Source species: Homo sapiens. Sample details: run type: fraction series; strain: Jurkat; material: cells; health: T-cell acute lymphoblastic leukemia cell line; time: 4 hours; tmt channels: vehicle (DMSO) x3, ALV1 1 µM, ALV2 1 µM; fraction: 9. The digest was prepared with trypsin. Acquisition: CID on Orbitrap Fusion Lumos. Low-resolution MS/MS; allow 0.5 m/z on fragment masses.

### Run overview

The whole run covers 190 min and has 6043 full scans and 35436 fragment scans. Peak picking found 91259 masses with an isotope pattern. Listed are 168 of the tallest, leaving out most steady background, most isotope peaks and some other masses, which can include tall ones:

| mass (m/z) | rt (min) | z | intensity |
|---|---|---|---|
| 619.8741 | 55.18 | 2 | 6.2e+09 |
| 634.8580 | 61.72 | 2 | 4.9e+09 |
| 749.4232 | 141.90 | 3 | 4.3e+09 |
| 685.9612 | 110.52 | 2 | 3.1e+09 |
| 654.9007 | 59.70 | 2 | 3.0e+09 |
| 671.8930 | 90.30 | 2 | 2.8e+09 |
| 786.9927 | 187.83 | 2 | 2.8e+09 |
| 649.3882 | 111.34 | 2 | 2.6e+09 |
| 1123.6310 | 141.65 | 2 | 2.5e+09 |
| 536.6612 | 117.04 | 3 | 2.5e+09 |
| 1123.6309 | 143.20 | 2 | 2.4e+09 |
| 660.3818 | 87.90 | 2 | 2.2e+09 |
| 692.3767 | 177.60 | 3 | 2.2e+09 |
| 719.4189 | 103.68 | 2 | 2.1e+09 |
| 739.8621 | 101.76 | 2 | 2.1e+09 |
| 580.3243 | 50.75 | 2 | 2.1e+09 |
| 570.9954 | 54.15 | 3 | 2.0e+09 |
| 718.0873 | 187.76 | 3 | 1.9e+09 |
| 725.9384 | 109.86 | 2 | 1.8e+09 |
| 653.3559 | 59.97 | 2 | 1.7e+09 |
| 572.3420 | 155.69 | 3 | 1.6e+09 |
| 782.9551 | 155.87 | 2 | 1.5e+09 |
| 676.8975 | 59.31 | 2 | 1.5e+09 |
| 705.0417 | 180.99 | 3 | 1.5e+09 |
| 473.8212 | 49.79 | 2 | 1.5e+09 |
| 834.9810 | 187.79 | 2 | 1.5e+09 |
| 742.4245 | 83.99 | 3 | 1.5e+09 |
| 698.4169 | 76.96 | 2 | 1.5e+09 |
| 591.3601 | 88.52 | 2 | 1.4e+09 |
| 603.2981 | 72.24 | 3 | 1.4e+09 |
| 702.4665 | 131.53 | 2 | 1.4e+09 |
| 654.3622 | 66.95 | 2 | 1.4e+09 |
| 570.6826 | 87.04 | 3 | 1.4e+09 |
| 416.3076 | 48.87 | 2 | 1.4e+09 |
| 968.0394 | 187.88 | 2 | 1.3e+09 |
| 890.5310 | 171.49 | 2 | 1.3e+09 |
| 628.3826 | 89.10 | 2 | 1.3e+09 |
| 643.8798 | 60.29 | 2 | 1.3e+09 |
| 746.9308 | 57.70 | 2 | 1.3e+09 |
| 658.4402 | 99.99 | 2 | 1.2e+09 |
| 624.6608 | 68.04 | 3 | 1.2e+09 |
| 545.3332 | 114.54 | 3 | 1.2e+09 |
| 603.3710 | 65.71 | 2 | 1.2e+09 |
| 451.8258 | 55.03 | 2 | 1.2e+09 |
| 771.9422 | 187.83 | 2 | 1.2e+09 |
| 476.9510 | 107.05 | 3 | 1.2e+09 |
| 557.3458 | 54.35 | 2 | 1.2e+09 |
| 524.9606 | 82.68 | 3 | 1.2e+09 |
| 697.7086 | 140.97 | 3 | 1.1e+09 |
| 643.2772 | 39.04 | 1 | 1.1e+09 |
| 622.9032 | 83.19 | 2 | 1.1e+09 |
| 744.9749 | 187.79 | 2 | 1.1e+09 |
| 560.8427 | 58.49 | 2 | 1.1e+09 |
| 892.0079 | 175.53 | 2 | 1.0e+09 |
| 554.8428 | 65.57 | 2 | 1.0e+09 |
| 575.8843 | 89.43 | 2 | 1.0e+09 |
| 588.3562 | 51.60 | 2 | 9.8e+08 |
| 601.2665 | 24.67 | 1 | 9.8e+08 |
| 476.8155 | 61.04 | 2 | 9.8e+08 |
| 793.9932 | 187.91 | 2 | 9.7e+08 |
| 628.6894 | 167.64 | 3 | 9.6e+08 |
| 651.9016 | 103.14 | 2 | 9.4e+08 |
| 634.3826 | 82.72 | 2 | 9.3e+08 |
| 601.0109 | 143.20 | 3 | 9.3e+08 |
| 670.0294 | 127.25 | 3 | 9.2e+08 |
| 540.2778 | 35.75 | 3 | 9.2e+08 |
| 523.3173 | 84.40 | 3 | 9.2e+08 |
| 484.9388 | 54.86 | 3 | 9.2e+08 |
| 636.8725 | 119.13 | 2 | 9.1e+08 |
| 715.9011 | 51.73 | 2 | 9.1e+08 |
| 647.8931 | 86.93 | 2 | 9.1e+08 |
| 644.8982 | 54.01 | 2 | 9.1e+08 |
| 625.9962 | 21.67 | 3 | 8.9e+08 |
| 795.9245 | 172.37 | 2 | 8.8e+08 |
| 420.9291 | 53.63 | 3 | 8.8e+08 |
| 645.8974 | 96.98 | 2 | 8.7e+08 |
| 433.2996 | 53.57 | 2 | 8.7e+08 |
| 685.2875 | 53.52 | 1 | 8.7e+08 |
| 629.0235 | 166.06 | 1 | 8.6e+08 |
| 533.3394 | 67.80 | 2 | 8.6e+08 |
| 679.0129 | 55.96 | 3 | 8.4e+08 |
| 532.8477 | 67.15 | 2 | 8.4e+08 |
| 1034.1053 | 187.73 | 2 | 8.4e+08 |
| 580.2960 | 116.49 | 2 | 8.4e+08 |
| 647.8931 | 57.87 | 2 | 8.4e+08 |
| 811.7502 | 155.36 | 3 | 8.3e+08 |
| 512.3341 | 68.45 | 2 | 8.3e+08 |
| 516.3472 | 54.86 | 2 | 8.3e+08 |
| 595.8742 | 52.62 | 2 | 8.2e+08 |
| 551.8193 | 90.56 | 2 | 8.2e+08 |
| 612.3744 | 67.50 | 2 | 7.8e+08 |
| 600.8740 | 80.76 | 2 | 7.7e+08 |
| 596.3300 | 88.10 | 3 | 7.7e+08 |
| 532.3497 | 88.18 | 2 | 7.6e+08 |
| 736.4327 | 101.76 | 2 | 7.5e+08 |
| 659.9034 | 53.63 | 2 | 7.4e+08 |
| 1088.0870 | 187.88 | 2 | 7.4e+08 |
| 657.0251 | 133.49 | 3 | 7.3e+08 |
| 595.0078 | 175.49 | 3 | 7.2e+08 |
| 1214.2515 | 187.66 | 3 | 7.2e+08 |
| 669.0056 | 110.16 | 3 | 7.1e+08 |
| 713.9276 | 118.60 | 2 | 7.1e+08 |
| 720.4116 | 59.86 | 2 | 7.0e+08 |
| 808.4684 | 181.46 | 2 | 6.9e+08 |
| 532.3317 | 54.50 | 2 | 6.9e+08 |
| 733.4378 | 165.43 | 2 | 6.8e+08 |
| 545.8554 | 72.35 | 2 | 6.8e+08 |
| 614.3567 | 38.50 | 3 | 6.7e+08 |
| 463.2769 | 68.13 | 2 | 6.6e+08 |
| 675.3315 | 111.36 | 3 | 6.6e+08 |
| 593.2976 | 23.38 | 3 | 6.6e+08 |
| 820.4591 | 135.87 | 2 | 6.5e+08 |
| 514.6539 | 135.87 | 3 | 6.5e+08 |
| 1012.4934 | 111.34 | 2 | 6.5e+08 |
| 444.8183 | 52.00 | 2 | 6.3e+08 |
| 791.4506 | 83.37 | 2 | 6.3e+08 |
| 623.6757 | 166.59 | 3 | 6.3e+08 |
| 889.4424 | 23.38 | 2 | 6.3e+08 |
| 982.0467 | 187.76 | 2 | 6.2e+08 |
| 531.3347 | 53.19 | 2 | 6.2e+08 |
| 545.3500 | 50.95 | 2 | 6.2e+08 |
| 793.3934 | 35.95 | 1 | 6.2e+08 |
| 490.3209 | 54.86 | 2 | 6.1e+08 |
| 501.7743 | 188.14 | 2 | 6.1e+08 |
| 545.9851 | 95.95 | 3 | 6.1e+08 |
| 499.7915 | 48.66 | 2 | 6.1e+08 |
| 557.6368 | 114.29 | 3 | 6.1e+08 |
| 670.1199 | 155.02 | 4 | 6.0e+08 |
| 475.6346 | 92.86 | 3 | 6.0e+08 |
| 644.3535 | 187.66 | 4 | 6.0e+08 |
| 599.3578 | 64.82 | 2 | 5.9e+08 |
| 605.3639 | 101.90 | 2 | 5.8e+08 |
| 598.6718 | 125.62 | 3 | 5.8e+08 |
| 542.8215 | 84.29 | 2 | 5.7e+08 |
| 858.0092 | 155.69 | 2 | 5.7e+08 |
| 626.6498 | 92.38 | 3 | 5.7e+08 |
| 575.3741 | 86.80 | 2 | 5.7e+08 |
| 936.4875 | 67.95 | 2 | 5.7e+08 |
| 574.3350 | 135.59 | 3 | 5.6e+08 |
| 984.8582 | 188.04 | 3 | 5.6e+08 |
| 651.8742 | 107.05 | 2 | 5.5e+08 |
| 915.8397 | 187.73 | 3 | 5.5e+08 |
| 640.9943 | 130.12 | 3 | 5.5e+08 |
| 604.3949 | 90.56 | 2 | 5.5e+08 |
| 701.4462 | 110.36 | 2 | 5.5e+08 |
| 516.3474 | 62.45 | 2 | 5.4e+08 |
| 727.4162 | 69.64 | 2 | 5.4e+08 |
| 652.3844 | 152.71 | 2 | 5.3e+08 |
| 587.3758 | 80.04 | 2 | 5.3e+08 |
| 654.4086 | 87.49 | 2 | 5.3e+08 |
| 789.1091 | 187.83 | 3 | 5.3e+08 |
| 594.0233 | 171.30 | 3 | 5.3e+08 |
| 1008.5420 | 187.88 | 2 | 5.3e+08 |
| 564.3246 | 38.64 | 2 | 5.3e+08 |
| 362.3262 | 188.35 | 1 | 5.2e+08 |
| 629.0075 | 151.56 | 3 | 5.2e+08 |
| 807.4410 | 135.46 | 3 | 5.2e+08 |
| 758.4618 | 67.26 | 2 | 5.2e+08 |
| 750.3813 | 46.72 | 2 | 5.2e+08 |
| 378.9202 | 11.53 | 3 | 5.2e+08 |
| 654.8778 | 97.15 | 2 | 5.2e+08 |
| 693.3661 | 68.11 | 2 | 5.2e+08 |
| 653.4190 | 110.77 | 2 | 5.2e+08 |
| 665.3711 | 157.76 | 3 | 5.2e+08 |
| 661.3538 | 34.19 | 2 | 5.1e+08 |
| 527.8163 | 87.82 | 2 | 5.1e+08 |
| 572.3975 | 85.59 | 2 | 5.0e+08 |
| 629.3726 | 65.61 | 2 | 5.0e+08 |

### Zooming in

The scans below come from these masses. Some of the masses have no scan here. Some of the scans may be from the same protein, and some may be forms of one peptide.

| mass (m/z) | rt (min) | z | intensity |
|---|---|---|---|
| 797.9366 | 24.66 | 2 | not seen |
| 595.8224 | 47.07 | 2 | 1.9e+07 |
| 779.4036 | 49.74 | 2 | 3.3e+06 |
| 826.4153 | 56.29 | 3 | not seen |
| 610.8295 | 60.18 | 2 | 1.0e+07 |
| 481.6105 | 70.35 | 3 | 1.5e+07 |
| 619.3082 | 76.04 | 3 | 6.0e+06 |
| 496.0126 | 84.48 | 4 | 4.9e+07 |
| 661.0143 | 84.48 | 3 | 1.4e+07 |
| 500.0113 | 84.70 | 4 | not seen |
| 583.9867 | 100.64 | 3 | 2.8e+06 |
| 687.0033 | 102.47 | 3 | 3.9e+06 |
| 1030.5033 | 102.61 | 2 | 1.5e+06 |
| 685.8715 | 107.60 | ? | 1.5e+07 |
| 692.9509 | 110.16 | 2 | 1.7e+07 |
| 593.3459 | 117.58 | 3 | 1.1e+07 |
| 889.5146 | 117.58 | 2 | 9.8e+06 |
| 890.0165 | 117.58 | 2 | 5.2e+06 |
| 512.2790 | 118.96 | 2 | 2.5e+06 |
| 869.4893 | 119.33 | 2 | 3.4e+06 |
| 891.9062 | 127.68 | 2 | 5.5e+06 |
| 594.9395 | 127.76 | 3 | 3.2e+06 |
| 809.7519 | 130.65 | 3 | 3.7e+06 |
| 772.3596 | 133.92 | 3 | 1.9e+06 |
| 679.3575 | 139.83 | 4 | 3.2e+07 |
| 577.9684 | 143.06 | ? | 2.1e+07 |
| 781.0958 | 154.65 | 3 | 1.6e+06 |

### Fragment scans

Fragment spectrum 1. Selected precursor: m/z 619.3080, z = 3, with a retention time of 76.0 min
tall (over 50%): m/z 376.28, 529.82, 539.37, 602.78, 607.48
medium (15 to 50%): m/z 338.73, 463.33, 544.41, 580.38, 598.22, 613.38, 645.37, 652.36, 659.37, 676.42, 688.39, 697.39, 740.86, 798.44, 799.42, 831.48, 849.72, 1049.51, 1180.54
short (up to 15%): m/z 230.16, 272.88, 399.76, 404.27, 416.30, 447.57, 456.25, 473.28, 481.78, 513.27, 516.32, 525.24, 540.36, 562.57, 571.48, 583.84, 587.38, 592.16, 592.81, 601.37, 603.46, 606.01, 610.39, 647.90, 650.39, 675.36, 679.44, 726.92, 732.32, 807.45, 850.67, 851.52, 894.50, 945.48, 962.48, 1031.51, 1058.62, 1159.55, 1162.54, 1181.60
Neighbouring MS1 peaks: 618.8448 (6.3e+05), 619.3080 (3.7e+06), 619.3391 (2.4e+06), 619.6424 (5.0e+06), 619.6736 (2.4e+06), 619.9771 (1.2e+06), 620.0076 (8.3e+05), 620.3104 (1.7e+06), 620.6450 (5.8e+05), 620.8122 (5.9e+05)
Leading candidate: (tmt)-YGSDFYSMHYK(tmt)
Match confidence: 0.99
Peak annotations:
| m/z | ion |
|---|---|
| 338.73 | y3^2 |
| 376.28 | y1 |
| 404.27 | y4^2 |
| 447.57 | y5^2 |
| 481.78 | b6^2 |
| 516.32 | b7-18^2 |
| 525.24 | b7^2 |
| 539.37 | y2 |
| 540.36 | y2 M+1 |
| 602.78 | y7^2 |
| 613.38 | p-18^3 |
| 650.39 | b9-18^2 |
| 652.36 | b4 |
| 659.37 | b9^2 |
| 676.42 | y3 |
| 732.32 | y10^2 or b10-18^2 |
| 740.86 | b10^2 |
| 799.42 | b5 |
| 807.45 | y4 |
| 894.50 | y5 |
| 962.48 | b6 |
| 1031.51 | b7-18 |
| 1049.51 | b7 |
| 1162.54 | b8-18 |
| 1180.54 | b8 |
| 1181.60 | b8 M+1 |

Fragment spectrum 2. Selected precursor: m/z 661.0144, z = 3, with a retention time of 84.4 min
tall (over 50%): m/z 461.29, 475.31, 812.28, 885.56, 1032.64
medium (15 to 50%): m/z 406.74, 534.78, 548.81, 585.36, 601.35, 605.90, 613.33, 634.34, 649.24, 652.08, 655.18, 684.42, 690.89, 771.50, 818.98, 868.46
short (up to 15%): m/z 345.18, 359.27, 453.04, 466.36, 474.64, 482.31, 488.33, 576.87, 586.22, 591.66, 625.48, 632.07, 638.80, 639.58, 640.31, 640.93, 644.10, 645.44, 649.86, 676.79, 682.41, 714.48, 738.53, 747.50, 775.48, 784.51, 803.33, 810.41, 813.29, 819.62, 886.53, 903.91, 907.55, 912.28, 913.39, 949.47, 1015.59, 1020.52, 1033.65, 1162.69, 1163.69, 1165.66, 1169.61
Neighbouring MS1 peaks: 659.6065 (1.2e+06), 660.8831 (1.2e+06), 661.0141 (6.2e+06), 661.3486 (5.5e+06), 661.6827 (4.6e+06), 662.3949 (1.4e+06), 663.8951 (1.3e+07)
Leading candidate: (tmt)-DHMAQHFNGLLEIAR
Match confidence: 0.99
Peak annotations:
| m/z | ion |
|---|---|
| 345.18 | b1 |
| 359.27 | y3 |
| 406.74 | b5^2 |
| 461.29 | b10^3 |
| 475.31 | b6^2 |
| 482.31 | b2 |
| 488.33 | y4 |
| 548.81 | b7^2 |
| 585.36 | a3 or y10^2 |
| 601.35 | y5 |
| 605.90 | b8^2 |
| 613.33 | b3 |
| 625.48 | b9-18^2 |
| 634.34 | b9^2 |
| 649.24 | y11^2 |
| 655.18 | p-18^3 |
| 684.42 | b4 |
| 690.89 | b10^2 |
| 714.48 | y6 |
| 738.53 | b11-18^2 |
| 747.50 | b11^2 |
| 771.50 | y7 |
| 812.28 | b12^2 or b5 |
| 818.98 | y14^2 |
| 868.46 | b13^2 |
| 885.56 | y8 |
| 886.53 | y8 M+1 |
| 903.91 | b14^2 |
| 949.47 | b6 |
| 1015.59 | y9-17 |
| 1032.64 | y9 |
| 1033.65 | y9 M+1 |
| 1169.61 | y10 |

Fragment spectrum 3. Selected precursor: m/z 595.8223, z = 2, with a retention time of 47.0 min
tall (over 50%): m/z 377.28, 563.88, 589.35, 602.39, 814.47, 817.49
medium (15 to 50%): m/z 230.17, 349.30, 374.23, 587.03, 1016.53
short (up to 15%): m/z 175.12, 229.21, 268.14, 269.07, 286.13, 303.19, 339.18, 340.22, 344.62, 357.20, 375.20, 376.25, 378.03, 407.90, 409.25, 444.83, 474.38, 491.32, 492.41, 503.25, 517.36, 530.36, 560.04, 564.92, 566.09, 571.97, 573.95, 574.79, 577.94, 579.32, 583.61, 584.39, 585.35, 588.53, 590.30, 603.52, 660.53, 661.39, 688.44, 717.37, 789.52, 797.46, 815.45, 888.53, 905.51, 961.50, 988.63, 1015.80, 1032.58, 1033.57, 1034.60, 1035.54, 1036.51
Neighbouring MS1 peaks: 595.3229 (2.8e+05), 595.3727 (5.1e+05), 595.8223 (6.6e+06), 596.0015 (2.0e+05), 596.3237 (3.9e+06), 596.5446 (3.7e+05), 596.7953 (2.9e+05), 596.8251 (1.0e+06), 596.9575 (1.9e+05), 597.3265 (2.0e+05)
Leading candidate: (tmt)-FPDVEAQR
Match confidence: 0.99
Peak annotations:
| m/z | ion |
|---|---|
| 175.12 | y1 |
| 286.13 | y2-17 |
| 303.19 | y2 |
| 349.30 | a1 |
| 357.20 | y3-17 |
| 374.23 | y3 |
| 375.20 | y3 M+1 |
| 377.28 | b1 |
| 503.25 | y4 |
| 585.35 | y5-17 |
| 587.03 | p-18^2 |
| 589.35 | b3 |
| 590.30 | b3 M+1 |
| 602.39 | y5 |
| 603.52 | y5 M+1 |
| 688.44 | b4 |
| 717.37 | y6 |
| 789.52 | a5 |
| 814.47 | y7 |
| 815.45 | y7 M+1 |
| 817.49 | b5 |
| 888.53 | b6 |
| 1016.53 | b7 |

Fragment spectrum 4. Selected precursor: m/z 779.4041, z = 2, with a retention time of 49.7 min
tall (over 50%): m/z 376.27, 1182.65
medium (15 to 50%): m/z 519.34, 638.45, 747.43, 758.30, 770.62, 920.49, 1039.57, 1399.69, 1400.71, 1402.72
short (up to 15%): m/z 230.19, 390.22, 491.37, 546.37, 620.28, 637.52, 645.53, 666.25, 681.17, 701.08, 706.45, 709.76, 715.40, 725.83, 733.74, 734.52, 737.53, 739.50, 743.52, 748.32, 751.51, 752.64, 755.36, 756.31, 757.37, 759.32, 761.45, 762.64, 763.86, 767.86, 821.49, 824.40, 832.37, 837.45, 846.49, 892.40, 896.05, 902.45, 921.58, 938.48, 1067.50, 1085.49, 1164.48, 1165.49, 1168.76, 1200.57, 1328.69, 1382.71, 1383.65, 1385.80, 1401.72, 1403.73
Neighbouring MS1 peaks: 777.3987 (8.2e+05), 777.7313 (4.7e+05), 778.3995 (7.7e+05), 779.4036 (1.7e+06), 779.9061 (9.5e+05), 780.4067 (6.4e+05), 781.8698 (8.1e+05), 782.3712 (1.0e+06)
Leading candidate: (tmt)-C(cam)ETNSVFDK(tmt)
Match confidence: 0.99
Peak annotations:
| m/z | ion |
|---|---|
| 376.27 | y1 |
| 390.22 | b1 |
| 491.37 | y2 or a2 |
| 519.34 | b2 |
| 620.28 | b3 |
| 638.45 | y3 |
| 706.45 | a4 |
| 734.52 | b4 |
| 737.53 | y4 |
| 770.62 | p-18^2 |
| 821.49 | b5 |
| 824.40 | y5 |
| 902.45 | b6-18 |
| 920.49 | b6 |
| 938.48 | y6 |
| 1039.57 | y7 |
| 1067.50 | b7 |
| 1164.48 | b8-18 |
| 1165.49 | b8-17 |
| 1168.76 | y8 |
| 1182.65 | b8 |

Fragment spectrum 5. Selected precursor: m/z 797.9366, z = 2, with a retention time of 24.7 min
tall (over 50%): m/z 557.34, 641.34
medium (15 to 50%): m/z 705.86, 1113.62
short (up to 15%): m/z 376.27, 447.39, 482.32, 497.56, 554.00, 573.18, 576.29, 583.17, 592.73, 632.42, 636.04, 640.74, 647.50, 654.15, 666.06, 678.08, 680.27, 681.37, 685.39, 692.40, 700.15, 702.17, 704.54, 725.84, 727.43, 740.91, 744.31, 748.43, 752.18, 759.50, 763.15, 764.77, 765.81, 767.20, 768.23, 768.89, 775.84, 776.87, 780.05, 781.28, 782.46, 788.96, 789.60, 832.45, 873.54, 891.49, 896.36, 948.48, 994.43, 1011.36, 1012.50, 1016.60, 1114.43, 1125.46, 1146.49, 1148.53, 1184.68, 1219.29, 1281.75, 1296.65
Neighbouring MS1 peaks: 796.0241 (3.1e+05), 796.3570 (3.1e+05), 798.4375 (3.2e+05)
Leading candidate: none found

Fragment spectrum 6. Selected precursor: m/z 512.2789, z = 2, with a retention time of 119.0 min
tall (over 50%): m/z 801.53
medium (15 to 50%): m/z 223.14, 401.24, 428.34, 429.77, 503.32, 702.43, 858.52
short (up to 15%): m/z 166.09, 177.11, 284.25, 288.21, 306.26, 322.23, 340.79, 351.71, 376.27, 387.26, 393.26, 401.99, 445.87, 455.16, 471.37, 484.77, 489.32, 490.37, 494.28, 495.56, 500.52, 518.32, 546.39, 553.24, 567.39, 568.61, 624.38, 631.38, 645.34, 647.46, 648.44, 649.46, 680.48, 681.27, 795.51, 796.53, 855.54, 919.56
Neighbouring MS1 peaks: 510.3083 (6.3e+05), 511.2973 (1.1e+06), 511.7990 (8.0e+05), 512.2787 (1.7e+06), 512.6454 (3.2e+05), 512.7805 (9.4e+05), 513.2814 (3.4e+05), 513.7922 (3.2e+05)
Leading candidate: (tmt)-LQC(cam)AVGF
Match confidence: 0.99
Peak annotations:
| m/z | ion |
|---|---|
| 166.09 | y1 |
| 223.14 | y2 |
| 322.23 | y3 |
| 471.37 | b2 |
| 503.32 | p-18^2 |
| 553.24 | y5 |
| 631.38 | b3 |
| 702.43 | b4 |
| 801.53 | b5 |
| 858.52 | b6 |

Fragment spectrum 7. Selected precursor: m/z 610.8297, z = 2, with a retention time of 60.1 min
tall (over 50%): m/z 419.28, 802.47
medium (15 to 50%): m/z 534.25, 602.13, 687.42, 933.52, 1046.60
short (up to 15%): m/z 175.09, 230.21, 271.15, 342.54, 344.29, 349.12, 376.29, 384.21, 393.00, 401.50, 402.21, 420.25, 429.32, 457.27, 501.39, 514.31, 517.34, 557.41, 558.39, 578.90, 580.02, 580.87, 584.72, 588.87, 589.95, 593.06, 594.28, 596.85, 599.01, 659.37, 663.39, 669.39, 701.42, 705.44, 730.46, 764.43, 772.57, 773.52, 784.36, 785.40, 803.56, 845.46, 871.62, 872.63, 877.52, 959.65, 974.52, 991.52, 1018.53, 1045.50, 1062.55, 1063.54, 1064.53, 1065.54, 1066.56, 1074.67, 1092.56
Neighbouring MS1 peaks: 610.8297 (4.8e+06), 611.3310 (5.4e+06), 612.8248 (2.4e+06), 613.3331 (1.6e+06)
Leading candidate: (tmt)-NLTEDLMR
Match confidence: 0.75
Peak annotations:
| m/z | ion |
|---|---|
| 175.09 | y1 |
| 344.29 | b1 |
| 419.28 | y3 |
| 420.25 | y3 M+1 |
| 429.32 | a2 |
| 457.27 | b2 |
| 534.25 | y4 |
| 558.39 | b3 |
| 602.13 | p-18^2 |
| 663.39 | y5 |
| 669.39 | b4-18 |
| 687.42 | b4 |
| 764.43 | y6 |
| 785.40 | b5-17 |
| 802.47 | b5 |
| 803.56 | b5 M+1 |
| 877.52 | y7 |
| 1018.53 | a7 |
| 1046.60 | b7 |

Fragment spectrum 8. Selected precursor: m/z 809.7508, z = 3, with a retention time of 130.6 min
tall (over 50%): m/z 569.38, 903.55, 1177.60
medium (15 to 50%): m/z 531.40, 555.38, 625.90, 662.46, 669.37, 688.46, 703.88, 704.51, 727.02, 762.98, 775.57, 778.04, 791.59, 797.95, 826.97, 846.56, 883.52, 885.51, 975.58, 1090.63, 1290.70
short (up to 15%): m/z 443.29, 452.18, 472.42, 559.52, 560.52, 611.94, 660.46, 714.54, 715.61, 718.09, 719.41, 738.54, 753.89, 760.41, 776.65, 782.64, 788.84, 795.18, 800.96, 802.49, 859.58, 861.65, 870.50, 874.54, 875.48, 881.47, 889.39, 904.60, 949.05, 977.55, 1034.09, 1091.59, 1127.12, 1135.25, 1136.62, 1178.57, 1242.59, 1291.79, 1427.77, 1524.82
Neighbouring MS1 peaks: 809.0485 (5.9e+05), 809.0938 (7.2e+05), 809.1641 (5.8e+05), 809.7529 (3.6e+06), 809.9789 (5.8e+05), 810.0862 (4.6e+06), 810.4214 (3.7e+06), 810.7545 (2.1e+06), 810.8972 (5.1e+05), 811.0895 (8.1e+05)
Leading candidate: (tmt)-ELSENTPHLSDEALMGLSVR
Match confidence: 0.99
Peak annotations:
| m/z | ion |
|---|---|
| 472.42 | b2 |
| 531.40 | y5 |
| 559.52 | b3 |
| 569.38 | b8^2 |
| 625.90 | b9^2 |
| 660.46 | a4 or b10-18^2 |
| 662.46 | y6 |
| 669.37 | b10^2 |
| 688.46 | b4 |
| 714.54 | y13^2 |
| 718.09 | b11-18^2 |
| 727.02 | b11^2 |
| 753.89 | y14-18^2 |
| 762.98 | y14^2 |
| 775.57 | y7 |
| 776.65 | y7 M+1 |
| 782.64 | b12-18^2 |
| 791.59 | b12^2 |
| 802.49 | b5 |
| 826.97 | b13^2 |
| 846.56 | y8 |
| 861.65 | y16-18^2 |
| 870.50 | y16^2 |
| 874.54 | b14-18^2 |
| 883.52 | b14^2 |
| 885.51 | b6-18 |
| 903.55 | b6 |
| 904.60 | b6 M+1 |
| 949.05 | b15^2 |
| 975.58 | y9 |
| 977.55 | b16^2 |
| 1034.09 | b17^2 |
| 1090.63 | y10 |
| 1091.59 | y10 M+1 |
| 1127.12 | b19^2 |
| 1177.60 | y11 |
| 1178.57 | y11 M+1 |
| 1290.70 | y12 |
| 1291.79 | y12 M+1 |
| 1427.77 | y13 |
| 1524.82 | y14 |

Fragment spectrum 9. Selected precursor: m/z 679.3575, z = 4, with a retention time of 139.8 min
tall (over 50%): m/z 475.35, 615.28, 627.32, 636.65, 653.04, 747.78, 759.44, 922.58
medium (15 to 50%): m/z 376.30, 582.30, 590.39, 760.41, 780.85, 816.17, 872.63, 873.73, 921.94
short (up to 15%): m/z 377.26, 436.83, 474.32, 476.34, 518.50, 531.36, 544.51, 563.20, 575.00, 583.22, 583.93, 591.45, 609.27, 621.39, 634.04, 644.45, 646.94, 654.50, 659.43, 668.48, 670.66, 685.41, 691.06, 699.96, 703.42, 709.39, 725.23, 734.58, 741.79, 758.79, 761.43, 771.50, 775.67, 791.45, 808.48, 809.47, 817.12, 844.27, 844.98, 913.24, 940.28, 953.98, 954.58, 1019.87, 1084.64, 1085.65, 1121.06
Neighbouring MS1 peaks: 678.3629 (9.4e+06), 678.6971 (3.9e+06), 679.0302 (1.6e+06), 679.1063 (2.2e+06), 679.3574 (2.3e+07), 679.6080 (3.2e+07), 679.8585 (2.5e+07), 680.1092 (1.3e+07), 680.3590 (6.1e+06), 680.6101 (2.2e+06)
Leading candidate: (tmt)-IMGLDLPDGGHLTHGYMSDVK(tmt)
Match confidence: 0.99
Peak annotations:
| m/z | ion |
|---|---|
| 376.30 | y1 |
| 377.26 | y1 M+1 |
| 474.32 | b2 |
| 475.35 | y2 |
| 476.34 | y2 M+1 |
| 531.36 | b3 |
| 544.51 | y13^3 |
| 582.30 | b15^3 |
| 590.39 | y3 |
| 591.45 | y3 M+1 |
| 615.28 | y15^3 |
| 636.65 | b16^3 |
| 644.45 | b4 |
| 653.04 | y16^3 |
| 668.48 | b11^2 |
| 709.39 | b18^3 |
| 747.78 | y19^3 or b19^3 |
| 759.44 | b5 |
| 760.41 | b5 M+1 |
| 808.48 | y5 |
| 809.47 | y5 M+1 |
| 816.17 | y13^2 |
| 844.27 | b14^2 |
| 872.63 | b15^2 |
| 921.94 | y15^2 |
| 953.98 | b16^2 |
| 1084.64 | b8 |
| 1085.65 | b8 M+1 |

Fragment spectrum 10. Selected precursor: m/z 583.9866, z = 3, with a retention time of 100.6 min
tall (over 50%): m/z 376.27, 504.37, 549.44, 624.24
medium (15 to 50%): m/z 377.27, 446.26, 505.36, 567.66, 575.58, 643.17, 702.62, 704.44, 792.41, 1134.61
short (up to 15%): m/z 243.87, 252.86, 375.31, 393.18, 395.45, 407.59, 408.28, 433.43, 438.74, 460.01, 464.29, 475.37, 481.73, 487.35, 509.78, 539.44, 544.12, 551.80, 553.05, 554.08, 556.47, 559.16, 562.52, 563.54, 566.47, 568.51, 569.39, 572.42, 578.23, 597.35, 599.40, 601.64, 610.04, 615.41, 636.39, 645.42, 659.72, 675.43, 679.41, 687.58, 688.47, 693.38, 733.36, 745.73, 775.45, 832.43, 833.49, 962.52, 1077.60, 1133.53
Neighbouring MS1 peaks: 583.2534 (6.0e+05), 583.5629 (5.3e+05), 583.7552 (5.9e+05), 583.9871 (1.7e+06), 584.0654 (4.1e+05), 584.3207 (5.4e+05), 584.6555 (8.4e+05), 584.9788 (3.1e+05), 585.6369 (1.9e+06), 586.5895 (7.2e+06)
Leading candidate: (tmt)-TDWTVEDGLQK(tmt)
Match confidence: 0.99
Peak annotations:
| m/z | ion |
|---|---|
| 252.86 | y2^2 |
| 376.27 | y1 |
| 377.27 | y1 M+1 |
| 395.45 | y5^2 |
| 446.26 | b2 |
| 487.35 | y2-17 |
| 504.37 | y2 |
| 505.36 | y2 M+1 |
| 567.66 | b8^2 |
| 578.23 | p-18^3 |
| 599.40 | y3-18 |
| 624.24 | b9^2 |
| 733.36 | b4 |
| 832.43 | b5 |
| 1133.53 | b8 |

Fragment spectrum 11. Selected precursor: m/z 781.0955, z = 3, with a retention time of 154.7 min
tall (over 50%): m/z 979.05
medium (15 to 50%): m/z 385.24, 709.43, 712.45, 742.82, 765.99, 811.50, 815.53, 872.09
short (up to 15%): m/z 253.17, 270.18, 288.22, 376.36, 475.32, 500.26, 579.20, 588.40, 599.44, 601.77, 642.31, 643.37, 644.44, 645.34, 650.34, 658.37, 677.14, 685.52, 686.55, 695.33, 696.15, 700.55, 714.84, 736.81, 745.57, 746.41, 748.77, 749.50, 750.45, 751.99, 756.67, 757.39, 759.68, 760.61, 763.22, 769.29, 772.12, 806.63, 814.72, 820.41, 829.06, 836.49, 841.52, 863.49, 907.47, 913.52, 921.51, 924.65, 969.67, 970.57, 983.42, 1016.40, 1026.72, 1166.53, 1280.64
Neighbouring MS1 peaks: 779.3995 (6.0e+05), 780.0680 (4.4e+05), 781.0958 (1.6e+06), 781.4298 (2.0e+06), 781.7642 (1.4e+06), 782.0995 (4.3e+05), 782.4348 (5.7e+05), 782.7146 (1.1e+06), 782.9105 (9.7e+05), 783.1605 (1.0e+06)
Leading candidate: (tmt)-GYSLVSGGTDNHLVLVDLRP
Match confidence: 0.99
Peak annotations:
| m/z | ion |
|---|---|
| 385.24 | y3 |
| 500.26 | y4 |
| 588.40 | y10^2 |
| 599.44 | y5 |
| 650.34 | b4 |
| 709.43 | b12^2 |
| 712.45 | y6 |
| 742.82 | b19^3 |
| 749.50 | b5 |
| 750.45 | b5 M+1 |
| 765.99 | b13^2 |
| 811.50 | y7 |
| 815.53 | b14^2 |
| 836.49 | b6 |
| 872.09 | b15^2 |
| 921.51 | b16^2 |
| 924.65 | y8 |
| 979.05 | b17^2 |
| 1166.53 | b10 |
| 1280.64 | b11 |

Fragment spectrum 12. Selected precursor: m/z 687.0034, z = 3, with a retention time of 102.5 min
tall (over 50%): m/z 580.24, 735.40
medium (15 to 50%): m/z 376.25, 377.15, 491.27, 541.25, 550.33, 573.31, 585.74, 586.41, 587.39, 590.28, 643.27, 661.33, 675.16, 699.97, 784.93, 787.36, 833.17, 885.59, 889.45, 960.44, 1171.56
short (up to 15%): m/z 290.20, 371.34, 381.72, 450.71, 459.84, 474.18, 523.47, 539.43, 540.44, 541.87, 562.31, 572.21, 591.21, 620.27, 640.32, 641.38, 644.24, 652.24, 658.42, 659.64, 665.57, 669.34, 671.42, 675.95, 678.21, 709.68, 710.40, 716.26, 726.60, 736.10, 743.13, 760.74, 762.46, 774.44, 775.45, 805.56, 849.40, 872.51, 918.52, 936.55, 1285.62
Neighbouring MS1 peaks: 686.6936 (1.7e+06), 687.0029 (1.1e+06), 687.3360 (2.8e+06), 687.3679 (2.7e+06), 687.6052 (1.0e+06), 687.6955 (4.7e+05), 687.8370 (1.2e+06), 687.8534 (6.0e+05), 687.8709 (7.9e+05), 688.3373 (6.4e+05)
Leading candidate: (tmt)-DFAQASSYADIAVNSDR
Match confidence: 0.99
Peak annotations:
| m/z | ion |
|---|---|
| 290.20 | y2 |
| 377.15 | y3 |
| 381.72 | b5^2 |
| 474.18 | y4-17 or b2-18 |
| 491.27 | y4 |
| 541.25 | b8-18^2 |
| 550.33 | b8^2 |
| 562.31 | y10^2 |
| 572.21 | y5-18 |
| 573.31 | y5-17 |
| 585.74 | b9^2 |
| 590.28 | y5 |
| 591.21 | y5 M+1 |
| 640.32 | y12-18^2 |
| 643.27 | b10^2 or y6-18 |
| 661.33 | y6 |
| 699.97 | b11^2 |
| 735.40 | b12^2 |
| 762.46 | b5 |
| 774.44 | y7 |
| 833.17 | b14-18^2 |
| 849.40 | b6 |
| 885.59 | b15^2 |
| 889.45 | y8 |
| 918.52 | b7-18 |
| 936.55 | b7 |
| 960.44 | y9 |
| 1285.62 | b10 |

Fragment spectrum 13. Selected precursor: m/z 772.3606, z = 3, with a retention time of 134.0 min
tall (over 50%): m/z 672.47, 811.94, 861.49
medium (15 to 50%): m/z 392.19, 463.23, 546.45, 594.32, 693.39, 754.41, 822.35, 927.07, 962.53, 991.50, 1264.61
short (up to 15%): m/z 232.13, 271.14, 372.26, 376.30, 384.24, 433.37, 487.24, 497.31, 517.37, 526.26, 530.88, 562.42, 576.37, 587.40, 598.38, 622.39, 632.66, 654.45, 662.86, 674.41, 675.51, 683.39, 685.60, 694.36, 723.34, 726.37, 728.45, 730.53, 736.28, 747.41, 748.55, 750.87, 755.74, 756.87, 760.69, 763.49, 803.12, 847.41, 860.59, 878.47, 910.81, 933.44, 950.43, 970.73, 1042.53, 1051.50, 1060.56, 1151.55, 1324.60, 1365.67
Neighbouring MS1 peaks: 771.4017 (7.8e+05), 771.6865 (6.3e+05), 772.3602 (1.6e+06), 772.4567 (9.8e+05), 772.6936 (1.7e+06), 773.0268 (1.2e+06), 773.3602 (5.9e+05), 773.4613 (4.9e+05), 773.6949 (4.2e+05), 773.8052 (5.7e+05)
Leading candidate: (tmt)-VGMGC(cam)GSIC(cam)ITQEVMAC(cam)GR
Match confidence: 0.99
Peak annotations:
| m/z | ion |
|---|---|
| 232.13 | y2 |
| 392.19 | y3 |
| 463.23 | y4 |
| 517.37 | b3 |
| 526.26 | y9^2 |
| 546.45 | a4 |
| 594.32 | y5 |
| 662.86 | y11^2 |
| 674.41 | b11-18^2 |
| 683.39 | b11^2 |
| 693.39 | y6 |
| 694.36 | y6 M+1 |
| 747.41 | b12^2 |
| 811.94 | b13^2 |
| 822.35 | y7 |
| 861.49 | b14^2 |
| 878.47 | b7 |
| 927.07 | b15^2 |
| 933.44 | y8-17 |
| 950.43 | y8 |
| 962.53 | b16^2 |
| 991.50 | b8 |
| 1042.53 | b17^2 |
| 1051.50 | y9 |
| 1151.55 | b9 |
| 1264.61 | b10 |
| 1324.60 | y11 |
| 1365.67 | b11 |

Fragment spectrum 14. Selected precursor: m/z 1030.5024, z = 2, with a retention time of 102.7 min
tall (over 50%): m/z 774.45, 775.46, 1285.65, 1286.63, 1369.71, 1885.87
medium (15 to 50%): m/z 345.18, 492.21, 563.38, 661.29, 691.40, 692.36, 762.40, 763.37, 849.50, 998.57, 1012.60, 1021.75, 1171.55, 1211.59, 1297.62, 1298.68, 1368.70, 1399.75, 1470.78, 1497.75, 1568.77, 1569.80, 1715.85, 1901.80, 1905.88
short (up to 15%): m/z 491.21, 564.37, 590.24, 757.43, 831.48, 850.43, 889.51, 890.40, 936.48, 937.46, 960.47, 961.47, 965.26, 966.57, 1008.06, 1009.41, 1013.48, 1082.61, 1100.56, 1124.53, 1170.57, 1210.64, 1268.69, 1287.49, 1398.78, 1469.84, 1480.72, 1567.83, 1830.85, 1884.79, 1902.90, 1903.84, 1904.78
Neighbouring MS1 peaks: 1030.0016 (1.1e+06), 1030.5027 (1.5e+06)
Leading candidate: (tmt)-DFAQASSYADIAVNSDR via the M+1 peak
Match confidence: 0.70
Also possible: (tmt)-DFAQ(deam)ASSYADIAVNSDR (0.25)
The extra dalton could be deamidation or an isotope peak.
Peak annotations (first sequence):
| m/z | ion |
|---|---|
| 345.18 | b1 |
| 491.21 | y4 |
| 492.21 | b2 |
| 563.38 | b3 |
| 564.37 | b3 M+1 |
| 590.24 | y5 |
| 661.29 | y6 |
| 691.40 | b4 |
| 692.36 | b4 M+1 |
| 757.43 | y7-17 |
| 762.40 | b5 |
| 763.37 | b5 M+1 |
| 774.45 | y7 |
| 775.46 | y7 M+1 |
| 831.48 | b6-18 |
| 849.50 | b6 |
| 889.51 | y8 |
| 936.48 | b7 |
| 960.47 | y9 |
| 1082.61 | b8-17 |
| 1170.57 | b9 |
| 1210.64 | y11 |
| 1285.65 | b10 |
| 1297.62 | y12 |
| 1368.70 | y13 |
| 1398.78 | b11 |
| 1469.84 | b12 |
| 1567.83 | y15 |
| 1568.77 | b13 |
| 1569.80 | b13 M+1 |
| 1884.79 | b16 |

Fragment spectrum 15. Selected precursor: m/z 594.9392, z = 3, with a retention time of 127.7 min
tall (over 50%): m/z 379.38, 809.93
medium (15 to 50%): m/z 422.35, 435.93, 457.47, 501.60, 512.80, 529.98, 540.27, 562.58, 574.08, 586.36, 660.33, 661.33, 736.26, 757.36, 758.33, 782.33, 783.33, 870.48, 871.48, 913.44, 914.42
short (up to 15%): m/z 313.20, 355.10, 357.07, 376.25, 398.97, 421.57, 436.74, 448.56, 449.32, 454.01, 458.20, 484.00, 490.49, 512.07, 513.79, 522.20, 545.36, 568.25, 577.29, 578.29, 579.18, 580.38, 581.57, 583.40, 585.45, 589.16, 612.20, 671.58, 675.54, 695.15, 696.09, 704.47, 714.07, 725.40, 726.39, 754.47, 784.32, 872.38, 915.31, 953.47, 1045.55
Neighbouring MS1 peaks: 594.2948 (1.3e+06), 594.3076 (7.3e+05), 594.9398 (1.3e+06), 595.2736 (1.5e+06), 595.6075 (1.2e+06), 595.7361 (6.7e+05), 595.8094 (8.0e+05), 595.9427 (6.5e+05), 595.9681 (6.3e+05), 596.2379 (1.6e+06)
Leading candidate: (tmt)-ADEDPIMGFHQM(ox)F
Match confidence: 0.99
Peak annotations:
| m/z | ion |
|---|---|
| 313.20 | y2 |
| 379.38 | b5^2 |
| 435.93 | b6^2 |
| 457.47 | y7^2 |
| 501.60 | b7^2 |
| 529.98 | b8^2 |
| 545.36 | b3 |
| 562.58 | y9^2 |
| 660.33 | b4 |
| 725.40 | y5 |
| 726.39 | y5 M+1 |
| 736.26 | b11^2 |
| 757.36 | b5 |
| 782.33 | y6 |
| 870.48 | b6 |
| 913.44 | y7 |

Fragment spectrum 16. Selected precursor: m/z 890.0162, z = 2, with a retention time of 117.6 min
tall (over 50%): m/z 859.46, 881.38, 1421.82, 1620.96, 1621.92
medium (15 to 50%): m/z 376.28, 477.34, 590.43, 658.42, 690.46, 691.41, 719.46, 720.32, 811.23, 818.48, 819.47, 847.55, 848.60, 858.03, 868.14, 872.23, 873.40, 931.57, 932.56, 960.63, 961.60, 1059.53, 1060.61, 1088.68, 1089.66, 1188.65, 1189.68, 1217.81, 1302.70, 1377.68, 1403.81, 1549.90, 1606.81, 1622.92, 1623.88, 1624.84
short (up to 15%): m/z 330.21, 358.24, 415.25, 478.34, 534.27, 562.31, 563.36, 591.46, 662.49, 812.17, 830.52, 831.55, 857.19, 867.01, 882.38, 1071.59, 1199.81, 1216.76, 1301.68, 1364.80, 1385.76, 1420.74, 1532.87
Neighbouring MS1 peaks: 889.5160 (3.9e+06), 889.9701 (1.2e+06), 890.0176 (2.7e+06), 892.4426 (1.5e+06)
Leading candidate: (tmt)-QGFQQLQELTK(tmt) via the M+1 peak
Match confidence: 0.99
Peak annotations:
| m/z | ion |
|---|---|
| 330.21 | a1 |
| 358.24 | b1 |
| 376.28 | y1 |
| 415.25 | b2 |
| 477.34 | y2 |
| 478.34 | y2 M+1 |
| 534.27 | a3 |
| 562.31 | b3 |
| 590.43 | y3 |
| 591.46 | y3 M+1 |
| 662.49 | a4 |
| 690.46 | b4 |
| 719.46 | y4 |
| 818.48 | b5 |
| 830.52 | y5-17 |
| 847.55 | y5 |
| 848.60 | y5 M+1 |
| 881.38 | p-17^2 |
| 931.57 | b6 |
| 960.63 | y6 |
| 1059.53 | b7 |
| 1071.59 | y7-17 |
| 1088.68 | y7 |
| 1188.65 | b8 |
| 1199.81 | y8-17 |
| 1216.76 | y8 |
| 1301.68 | b9 |
| 1385.76 | b10-17 |
| 1403.81 | y10-17 |
| 1420.74 | y10 |

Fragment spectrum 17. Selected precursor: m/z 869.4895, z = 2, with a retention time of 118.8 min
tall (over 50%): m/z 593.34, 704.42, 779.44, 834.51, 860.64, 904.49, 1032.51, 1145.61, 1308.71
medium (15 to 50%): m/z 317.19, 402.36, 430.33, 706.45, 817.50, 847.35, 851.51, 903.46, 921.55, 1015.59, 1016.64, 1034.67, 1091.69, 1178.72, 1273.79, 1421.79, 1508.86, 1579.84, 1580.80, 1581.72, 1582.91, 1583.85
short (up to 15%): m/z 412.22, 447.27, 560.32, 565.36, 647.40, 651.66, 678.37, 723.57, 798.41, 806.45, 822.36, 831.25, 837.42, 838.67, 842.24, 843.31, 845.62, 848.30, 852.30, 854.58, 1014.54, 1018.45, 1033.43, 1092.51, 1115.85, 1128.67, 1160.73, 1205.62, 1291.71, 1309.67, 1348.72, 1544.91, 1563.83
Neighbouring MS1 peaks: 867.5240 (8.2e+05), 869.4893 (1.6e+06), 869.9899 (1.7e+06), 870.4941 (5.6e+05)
Leading candidate: (tmt)-SIYIQSIGSLGNTR
Match confidence: 0.99
Peak annotations:
| m/z | ion |
|---|---|
| 317.19 | b1 |
| 402.36 | a2 |
| 412.22 | b2-18 |
| 430.33 | b2 |
| 447.27 | y4 |
| 560.32 | y5 |
| 565.36 | a3 |
| 593.34 | b3 |
| 647.40 | y6 |
| 678.37 | a4 |
| 704.42 | y7 |
| 706.45 | b4 |
| 806.45 | a5 |
| 817.50 | y8 or b5-17 |
| 834.51 | b5 |
| 860.64 | p-18^2 |
| 903.46 | b6-18 |
| 904.49 | y9 |
| 921.55 | b6 |
| 1014.54 | y10-18 |
| 1015.59 | y10-17 |
| 1016.64 | b7-18 |
| 1032.51 | y10 |
| 1033.43 | y10 M+1 |
| 1034.67 | b7 |
| 1091.69 | b8 |
| 1092.51 | b8 M+1 |
| 1128.67 | y11-17 |
| 1145.61 | y11 |
| 1160.73 | b9-18 |
| 1178.72 | b9 |
| 1273.79 | b10-18 |
| 1291.71 | b10 or y12-17 |
| 1308.71 | y12 |
| 1309.67 | y12 M+1 |
| 1348.72 | b11 |
| 1421.79 | y13 |
| 1563.83 | b13 |

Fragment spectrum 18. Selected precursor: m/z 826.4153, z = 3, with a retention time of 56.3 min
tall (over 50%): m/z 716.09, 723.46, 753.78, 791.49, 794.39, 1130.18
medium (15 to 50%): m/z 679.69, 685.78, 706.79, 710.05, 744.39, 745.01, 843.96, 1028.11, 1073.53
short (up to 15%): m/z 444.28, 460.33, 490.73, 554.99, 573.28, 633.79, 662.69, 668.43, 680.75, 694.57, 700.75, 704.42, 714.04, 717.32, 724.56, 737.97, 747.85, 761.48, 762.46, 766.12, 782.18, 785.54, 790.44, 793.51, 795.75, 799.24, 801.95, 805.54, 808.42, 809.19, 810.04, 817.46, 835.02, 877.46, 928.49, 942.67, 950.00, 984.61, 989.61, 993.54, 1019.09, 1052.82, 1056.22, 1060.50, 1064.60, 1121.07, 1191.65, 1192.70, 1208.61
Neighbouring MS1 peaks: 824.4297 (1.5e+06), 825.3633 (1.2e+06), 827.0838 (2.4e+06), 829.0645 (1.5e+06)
Leading candidate: (tmt)-IQHSITAQDHQPTPDSC(cam)IIS
Match confidence: 0.99
Peak annotations:
| m/z | ion |
|---|---|
| 685.78 | y12^2 |
| 716.09 | b17^3 |
| 745.01 | b11^2 |
| 753.78 | b18^3 |
| 790.44 | b5-18 |
| 791.49 | y7 |
| 793.51 | b12^2 |
| 808.42 | b5 |
| 835.02 | b13-18^2 |
| 843.96 | b13^2 |
| 950.00 | b15^2 |
| 989.61 | y9 |
| 993.54 | b16^2 |
| 1073.53 | b17^2 |
| 1130.18 | b18^2 |

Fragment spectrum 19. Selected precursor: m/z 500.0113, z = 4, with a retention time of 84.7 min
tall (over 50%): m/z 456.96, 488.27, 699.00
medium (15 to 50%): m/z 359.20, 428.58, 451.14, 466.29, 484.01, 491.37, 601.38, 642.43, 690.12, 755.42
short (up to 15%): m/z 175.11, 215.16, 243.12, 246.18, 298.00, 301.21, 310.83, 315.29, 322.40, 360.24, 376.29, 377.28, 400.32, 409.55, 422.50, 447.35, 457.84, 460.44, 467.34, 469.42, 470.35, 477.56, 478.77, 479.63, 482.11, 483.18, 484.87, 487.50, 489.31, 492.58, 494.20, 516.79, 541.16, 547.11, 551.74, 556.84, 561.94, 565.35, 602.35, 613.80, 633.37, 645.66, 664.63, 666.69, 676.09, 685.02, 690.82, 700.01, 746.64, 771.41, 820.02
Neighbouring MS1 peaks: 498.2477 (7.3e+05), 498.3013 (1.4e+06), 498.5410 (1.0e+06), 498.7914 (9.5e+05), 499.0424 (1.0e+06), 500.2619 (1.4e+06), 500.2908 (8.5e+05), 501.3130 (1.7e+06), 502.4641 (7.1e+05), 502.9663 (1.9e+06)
Compared with scan 2, the neutral mass is about 15.99 Da heavier. Recurring here: that scan's b2, y3, y4, y5 and y7. Moved by the same mass, divided by the ion's charge: scan 2's b7^2 to 556.84, b8^2 to 613.80, b9^2 to 642.43, b10^2 to 699.00, b10^3 to 466.29.
Leading candidate: (tmt)-DHM(ox)AQHFNGLLEIAR
Match confidence: 0.99
Peak annotations:
| m/z | ion |
|---|---|
| 175.11 | y1 |
| 246.18 | y2 |
| 301.21 | y5^2 |
| 359.20 | y3 |
| 360.24 | y3 M+1 |
| 409.55 | b8^3 |
| 428.58 | b9^3 |
| 456.96 | y12^3 |
| 466.29 | b10^3 |
| 482.11 | b2 |
| 488.27 | y4 |
| 489.31 | y4 M+1 |
| 516.79 | y9^2 |
| 547.11 | b12^3 |
| 556.84 | b7^2 |
| 601.38 | y5 |
| 602.35 | y5 M+1 |
| 613.80 | b8^2 |
| 642.43 | b9^2 |
| 685.02 | y12^2 |
| 699.00 | b10^2 |
| 755.42 | b11^2 |
| 771.41 | y7 |
| 820.02 | b12^2 |

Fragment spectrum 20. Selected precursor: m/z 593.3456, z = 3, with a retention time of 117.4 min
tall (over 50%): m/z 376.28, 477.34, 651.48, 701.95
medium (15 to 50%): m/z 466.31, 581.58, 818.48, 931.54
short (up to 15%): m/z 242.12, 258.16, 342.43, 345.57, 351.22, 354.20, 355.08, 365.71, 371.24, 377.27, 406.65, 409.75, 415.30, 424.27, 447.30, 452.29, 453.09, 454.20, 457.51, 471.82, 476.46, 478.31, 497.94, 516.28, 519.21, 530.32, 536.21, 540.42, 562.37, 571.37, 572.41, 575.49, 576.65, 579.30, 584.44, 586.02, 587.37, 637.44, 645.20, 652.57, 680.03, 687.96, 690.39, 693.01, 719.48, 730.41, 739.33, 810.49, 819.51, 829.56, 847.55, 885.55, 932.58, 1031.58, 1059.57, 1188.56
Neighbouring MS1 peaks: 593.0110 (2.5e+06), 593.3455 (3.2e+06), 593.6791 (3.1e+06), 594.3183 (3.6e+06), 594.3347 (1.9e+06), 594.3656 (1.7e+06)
Leading candidate: (tmt)-QGFQQLQELTK(tmt)
Match confidence: 0.99
Peak annotations:
| m/z | ion |
|---|---|
| 376.28 | y1 |
| 377.27 | y1 M+1 |
| 409.75 | b5^2 |
| 415.30 | b2 |
| 424.27 | y5^2 |
| 466.31 | b6^2 |
| 477.34 | y2 |
| 478.31 | y2 M+1 |
| 530.32 | b7^2 |
| 562.37 | b3 |
| 572.41 | y3-18 |
| 587.37 | p-18^3 |
| 651.48 | b9^2 |
| 690.39 | b4 |
| 701.95 | b10^2 |
| 719.48 | y4 |
| 818.48 | b5 |
| 819.51 | b5 M+1 |
| 829.56 | y5-18 |
| 847.55 | y5 |
| 931.54 | b6 |
| 932.58 | b6 M+1 |
| 1059.57 | b7 |
| 1188.56 | b8 |

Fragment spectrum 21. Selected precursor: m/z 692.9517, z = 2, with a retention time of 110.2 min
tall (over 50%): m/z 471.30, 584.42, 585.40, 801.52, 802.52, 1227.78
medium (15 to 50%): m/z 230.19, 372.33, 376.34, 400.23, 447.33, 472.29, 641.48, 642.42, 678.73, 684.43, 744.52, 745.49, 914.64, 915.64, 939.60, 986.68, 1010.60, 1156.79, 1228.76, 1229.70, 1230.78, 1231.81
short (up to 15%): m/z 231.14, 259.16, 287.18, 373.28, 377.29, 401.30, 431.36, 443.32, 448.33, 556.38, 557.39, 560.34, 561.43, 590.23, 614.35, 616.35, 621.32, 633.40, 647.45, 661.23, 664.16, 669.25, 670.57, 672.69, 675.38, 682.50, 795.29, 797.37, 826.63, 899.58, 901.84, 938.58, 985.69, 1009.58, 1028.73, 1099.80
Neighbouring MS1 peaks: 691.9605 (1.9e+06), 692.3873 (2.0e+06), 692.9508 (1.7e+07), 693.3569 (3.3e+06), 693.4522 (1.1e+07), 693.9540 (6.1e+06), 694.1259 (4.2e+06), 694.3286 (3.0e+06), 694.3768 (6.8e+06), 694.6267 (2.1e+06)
Leading candidate: (tmt)-GLALGPSLAK(tmt)
Match confidence: 0.99
Peak annotations:
| m/z | ion |
|---|---|
| 259.16 | a1 |
| 287.18 | b1 |
| 372.33 | a2 |
| 376.34 | y1 |
| 377.29 | y1 M+1 |
| 400.23 | b2 |
| 443.32 | a3 |
| 447.33 | y2 |
| 448.33 | y2 M+1 |
| 471.30 | b3 |
| 472.29 | b3 M+1 |
| 556.38 | a4 |
| 560.34 | y3 |
| 584.42 | b4 |
| 641.48 | b5 |
| 647.45 | y4 |
| 744.52 | y5 |
| 801.52 | y6 |
| 914.64 | y7 |
| 938.58 | b8 |
| 985.69 | y8 |
| 1009.58 | b9 |

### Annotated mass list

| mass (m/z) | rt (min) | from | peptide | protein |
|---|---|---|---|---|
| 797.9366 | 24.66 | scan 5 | unlabelled | - |
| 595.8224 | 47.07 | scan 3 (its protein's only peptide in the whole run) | (tmt)-FPDVEAQR | LCMT2 (rests on one peptide) |
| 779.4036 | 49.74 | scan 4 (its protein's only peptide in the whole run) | (tmt)-C(cam)ETNSVFDK(tmt) | CFAP97 (rests on one peptide) |
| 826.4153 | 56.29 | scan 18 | (tmt)-IQHSITAQDHQPTPDSC(cam)IIS | NUTF2 |
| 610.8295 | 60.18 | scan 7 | (tmt)-NLTEDLMR (uncertain) | - |
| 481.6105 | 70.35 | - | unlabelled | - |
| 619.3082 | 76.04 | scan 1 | (tmt)-YGSDFYSMHYK(tmt) | AMZ2 |
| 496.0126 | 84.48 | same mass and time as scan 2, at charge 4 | (tmt)-DHMAQHFNGLLEIAR | TNPO3 |
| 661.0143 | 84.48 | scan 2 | (tmt)-DHMAQHFNGLLEIAR | TNPO3 |
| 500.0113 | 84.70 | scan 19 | (tmt)-DHM(ox)AQHFNGLLEIAR | TNPO3 |
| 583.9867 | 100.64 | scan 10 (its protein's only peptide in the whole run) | (tmt)-TDWTVEDGLQK(tmt) | HPS3 (rests on one peptide) |
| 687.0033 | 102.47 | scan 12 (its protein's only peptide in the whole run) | (tmt)-DFAQASSYADIAVNSDR | IFT88 (rests on one peptide) |
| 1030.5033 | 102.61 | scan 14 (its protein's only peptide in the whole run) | (tmt)-DFAQASSYADIAVNSDR via the M+1 peak (uncertain) | IFT88 (rests on one peptide) |
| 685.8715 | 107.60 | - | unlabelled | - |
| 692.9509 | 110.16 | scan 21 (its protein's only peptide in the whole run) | (tmt)-GLALGPSLAK(tmt) | ZNF408 (rests on one peptide) |
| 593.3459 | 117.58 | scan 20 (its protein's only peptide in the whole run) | (tmt)-QGFQQLQELTK(tmt) | AFF1 (rests on one peptide) |
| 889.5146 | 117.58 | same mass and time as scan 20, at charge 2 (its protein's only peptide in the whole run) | (tmt)-QGFQQLQELTK(tmt) | AFF1 (rests on one peptide) |
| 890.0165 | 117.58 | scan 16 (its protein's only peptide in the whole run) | (tmt)-QGFQQLQELTK(tmt) via the M+1 peak | AFF1 (rests on one peptide) |
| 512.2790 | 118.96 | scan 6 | (tmt)-LQC(cam)AVGF | AMZ2 |
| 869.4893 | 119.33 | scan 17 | (tmt)-SIYIQSIGSLGNTR | AMZ2 |
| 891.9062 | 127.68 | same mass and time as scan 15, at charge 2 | (tmt)-ADEDPIMGFHQM(ox)F | NUTF2 |
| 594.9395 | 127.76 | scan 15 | (tmt)-ADEDPIMGFHQM(ox)F | NUTF2 |
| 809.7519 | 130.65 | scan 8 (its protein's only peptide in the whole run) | (tmt)-ELSENTPHLSDEALMGLSVR | MAFF (rests on one peptide) |
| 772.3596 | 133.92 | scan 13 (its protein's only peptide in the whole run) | (tmt)-VGMGC(cam)GSIC(cam)ITQEVMAC(cam)GR | IMPDH1 (rests on one peptide) |
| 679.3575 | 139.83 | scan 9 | (tmt)-IMGLDLPDGGHLTHGYMSDVK(tmt) | SHMT2 |
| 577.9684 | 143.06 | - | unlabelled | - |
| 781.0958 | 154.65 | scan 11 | (tmt)-GYSLVSGGTDNHLVLVDLRP | SHMT2 |

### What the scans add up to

- Scans 1, 6 and 17: 3 peptides of Archaemetzincin-2 (AMZ2, Q86W34). These scans cover residues 88-101, 205-215 and 296-302 of its 360 residues.
- Scans 9 and 11: 2 peptides of Serine hydroxymethyltransferase, mitochondrial (SHMT2, P34897). These scans cover residues 161-181 and 369-388 of its 504 residues.
- Scans 15 and 18: 2 peptides of Nuclear transport factor 2 (NUTF2, P61970). These scans cover residues 64-83 and 91-103 of its 127 residues.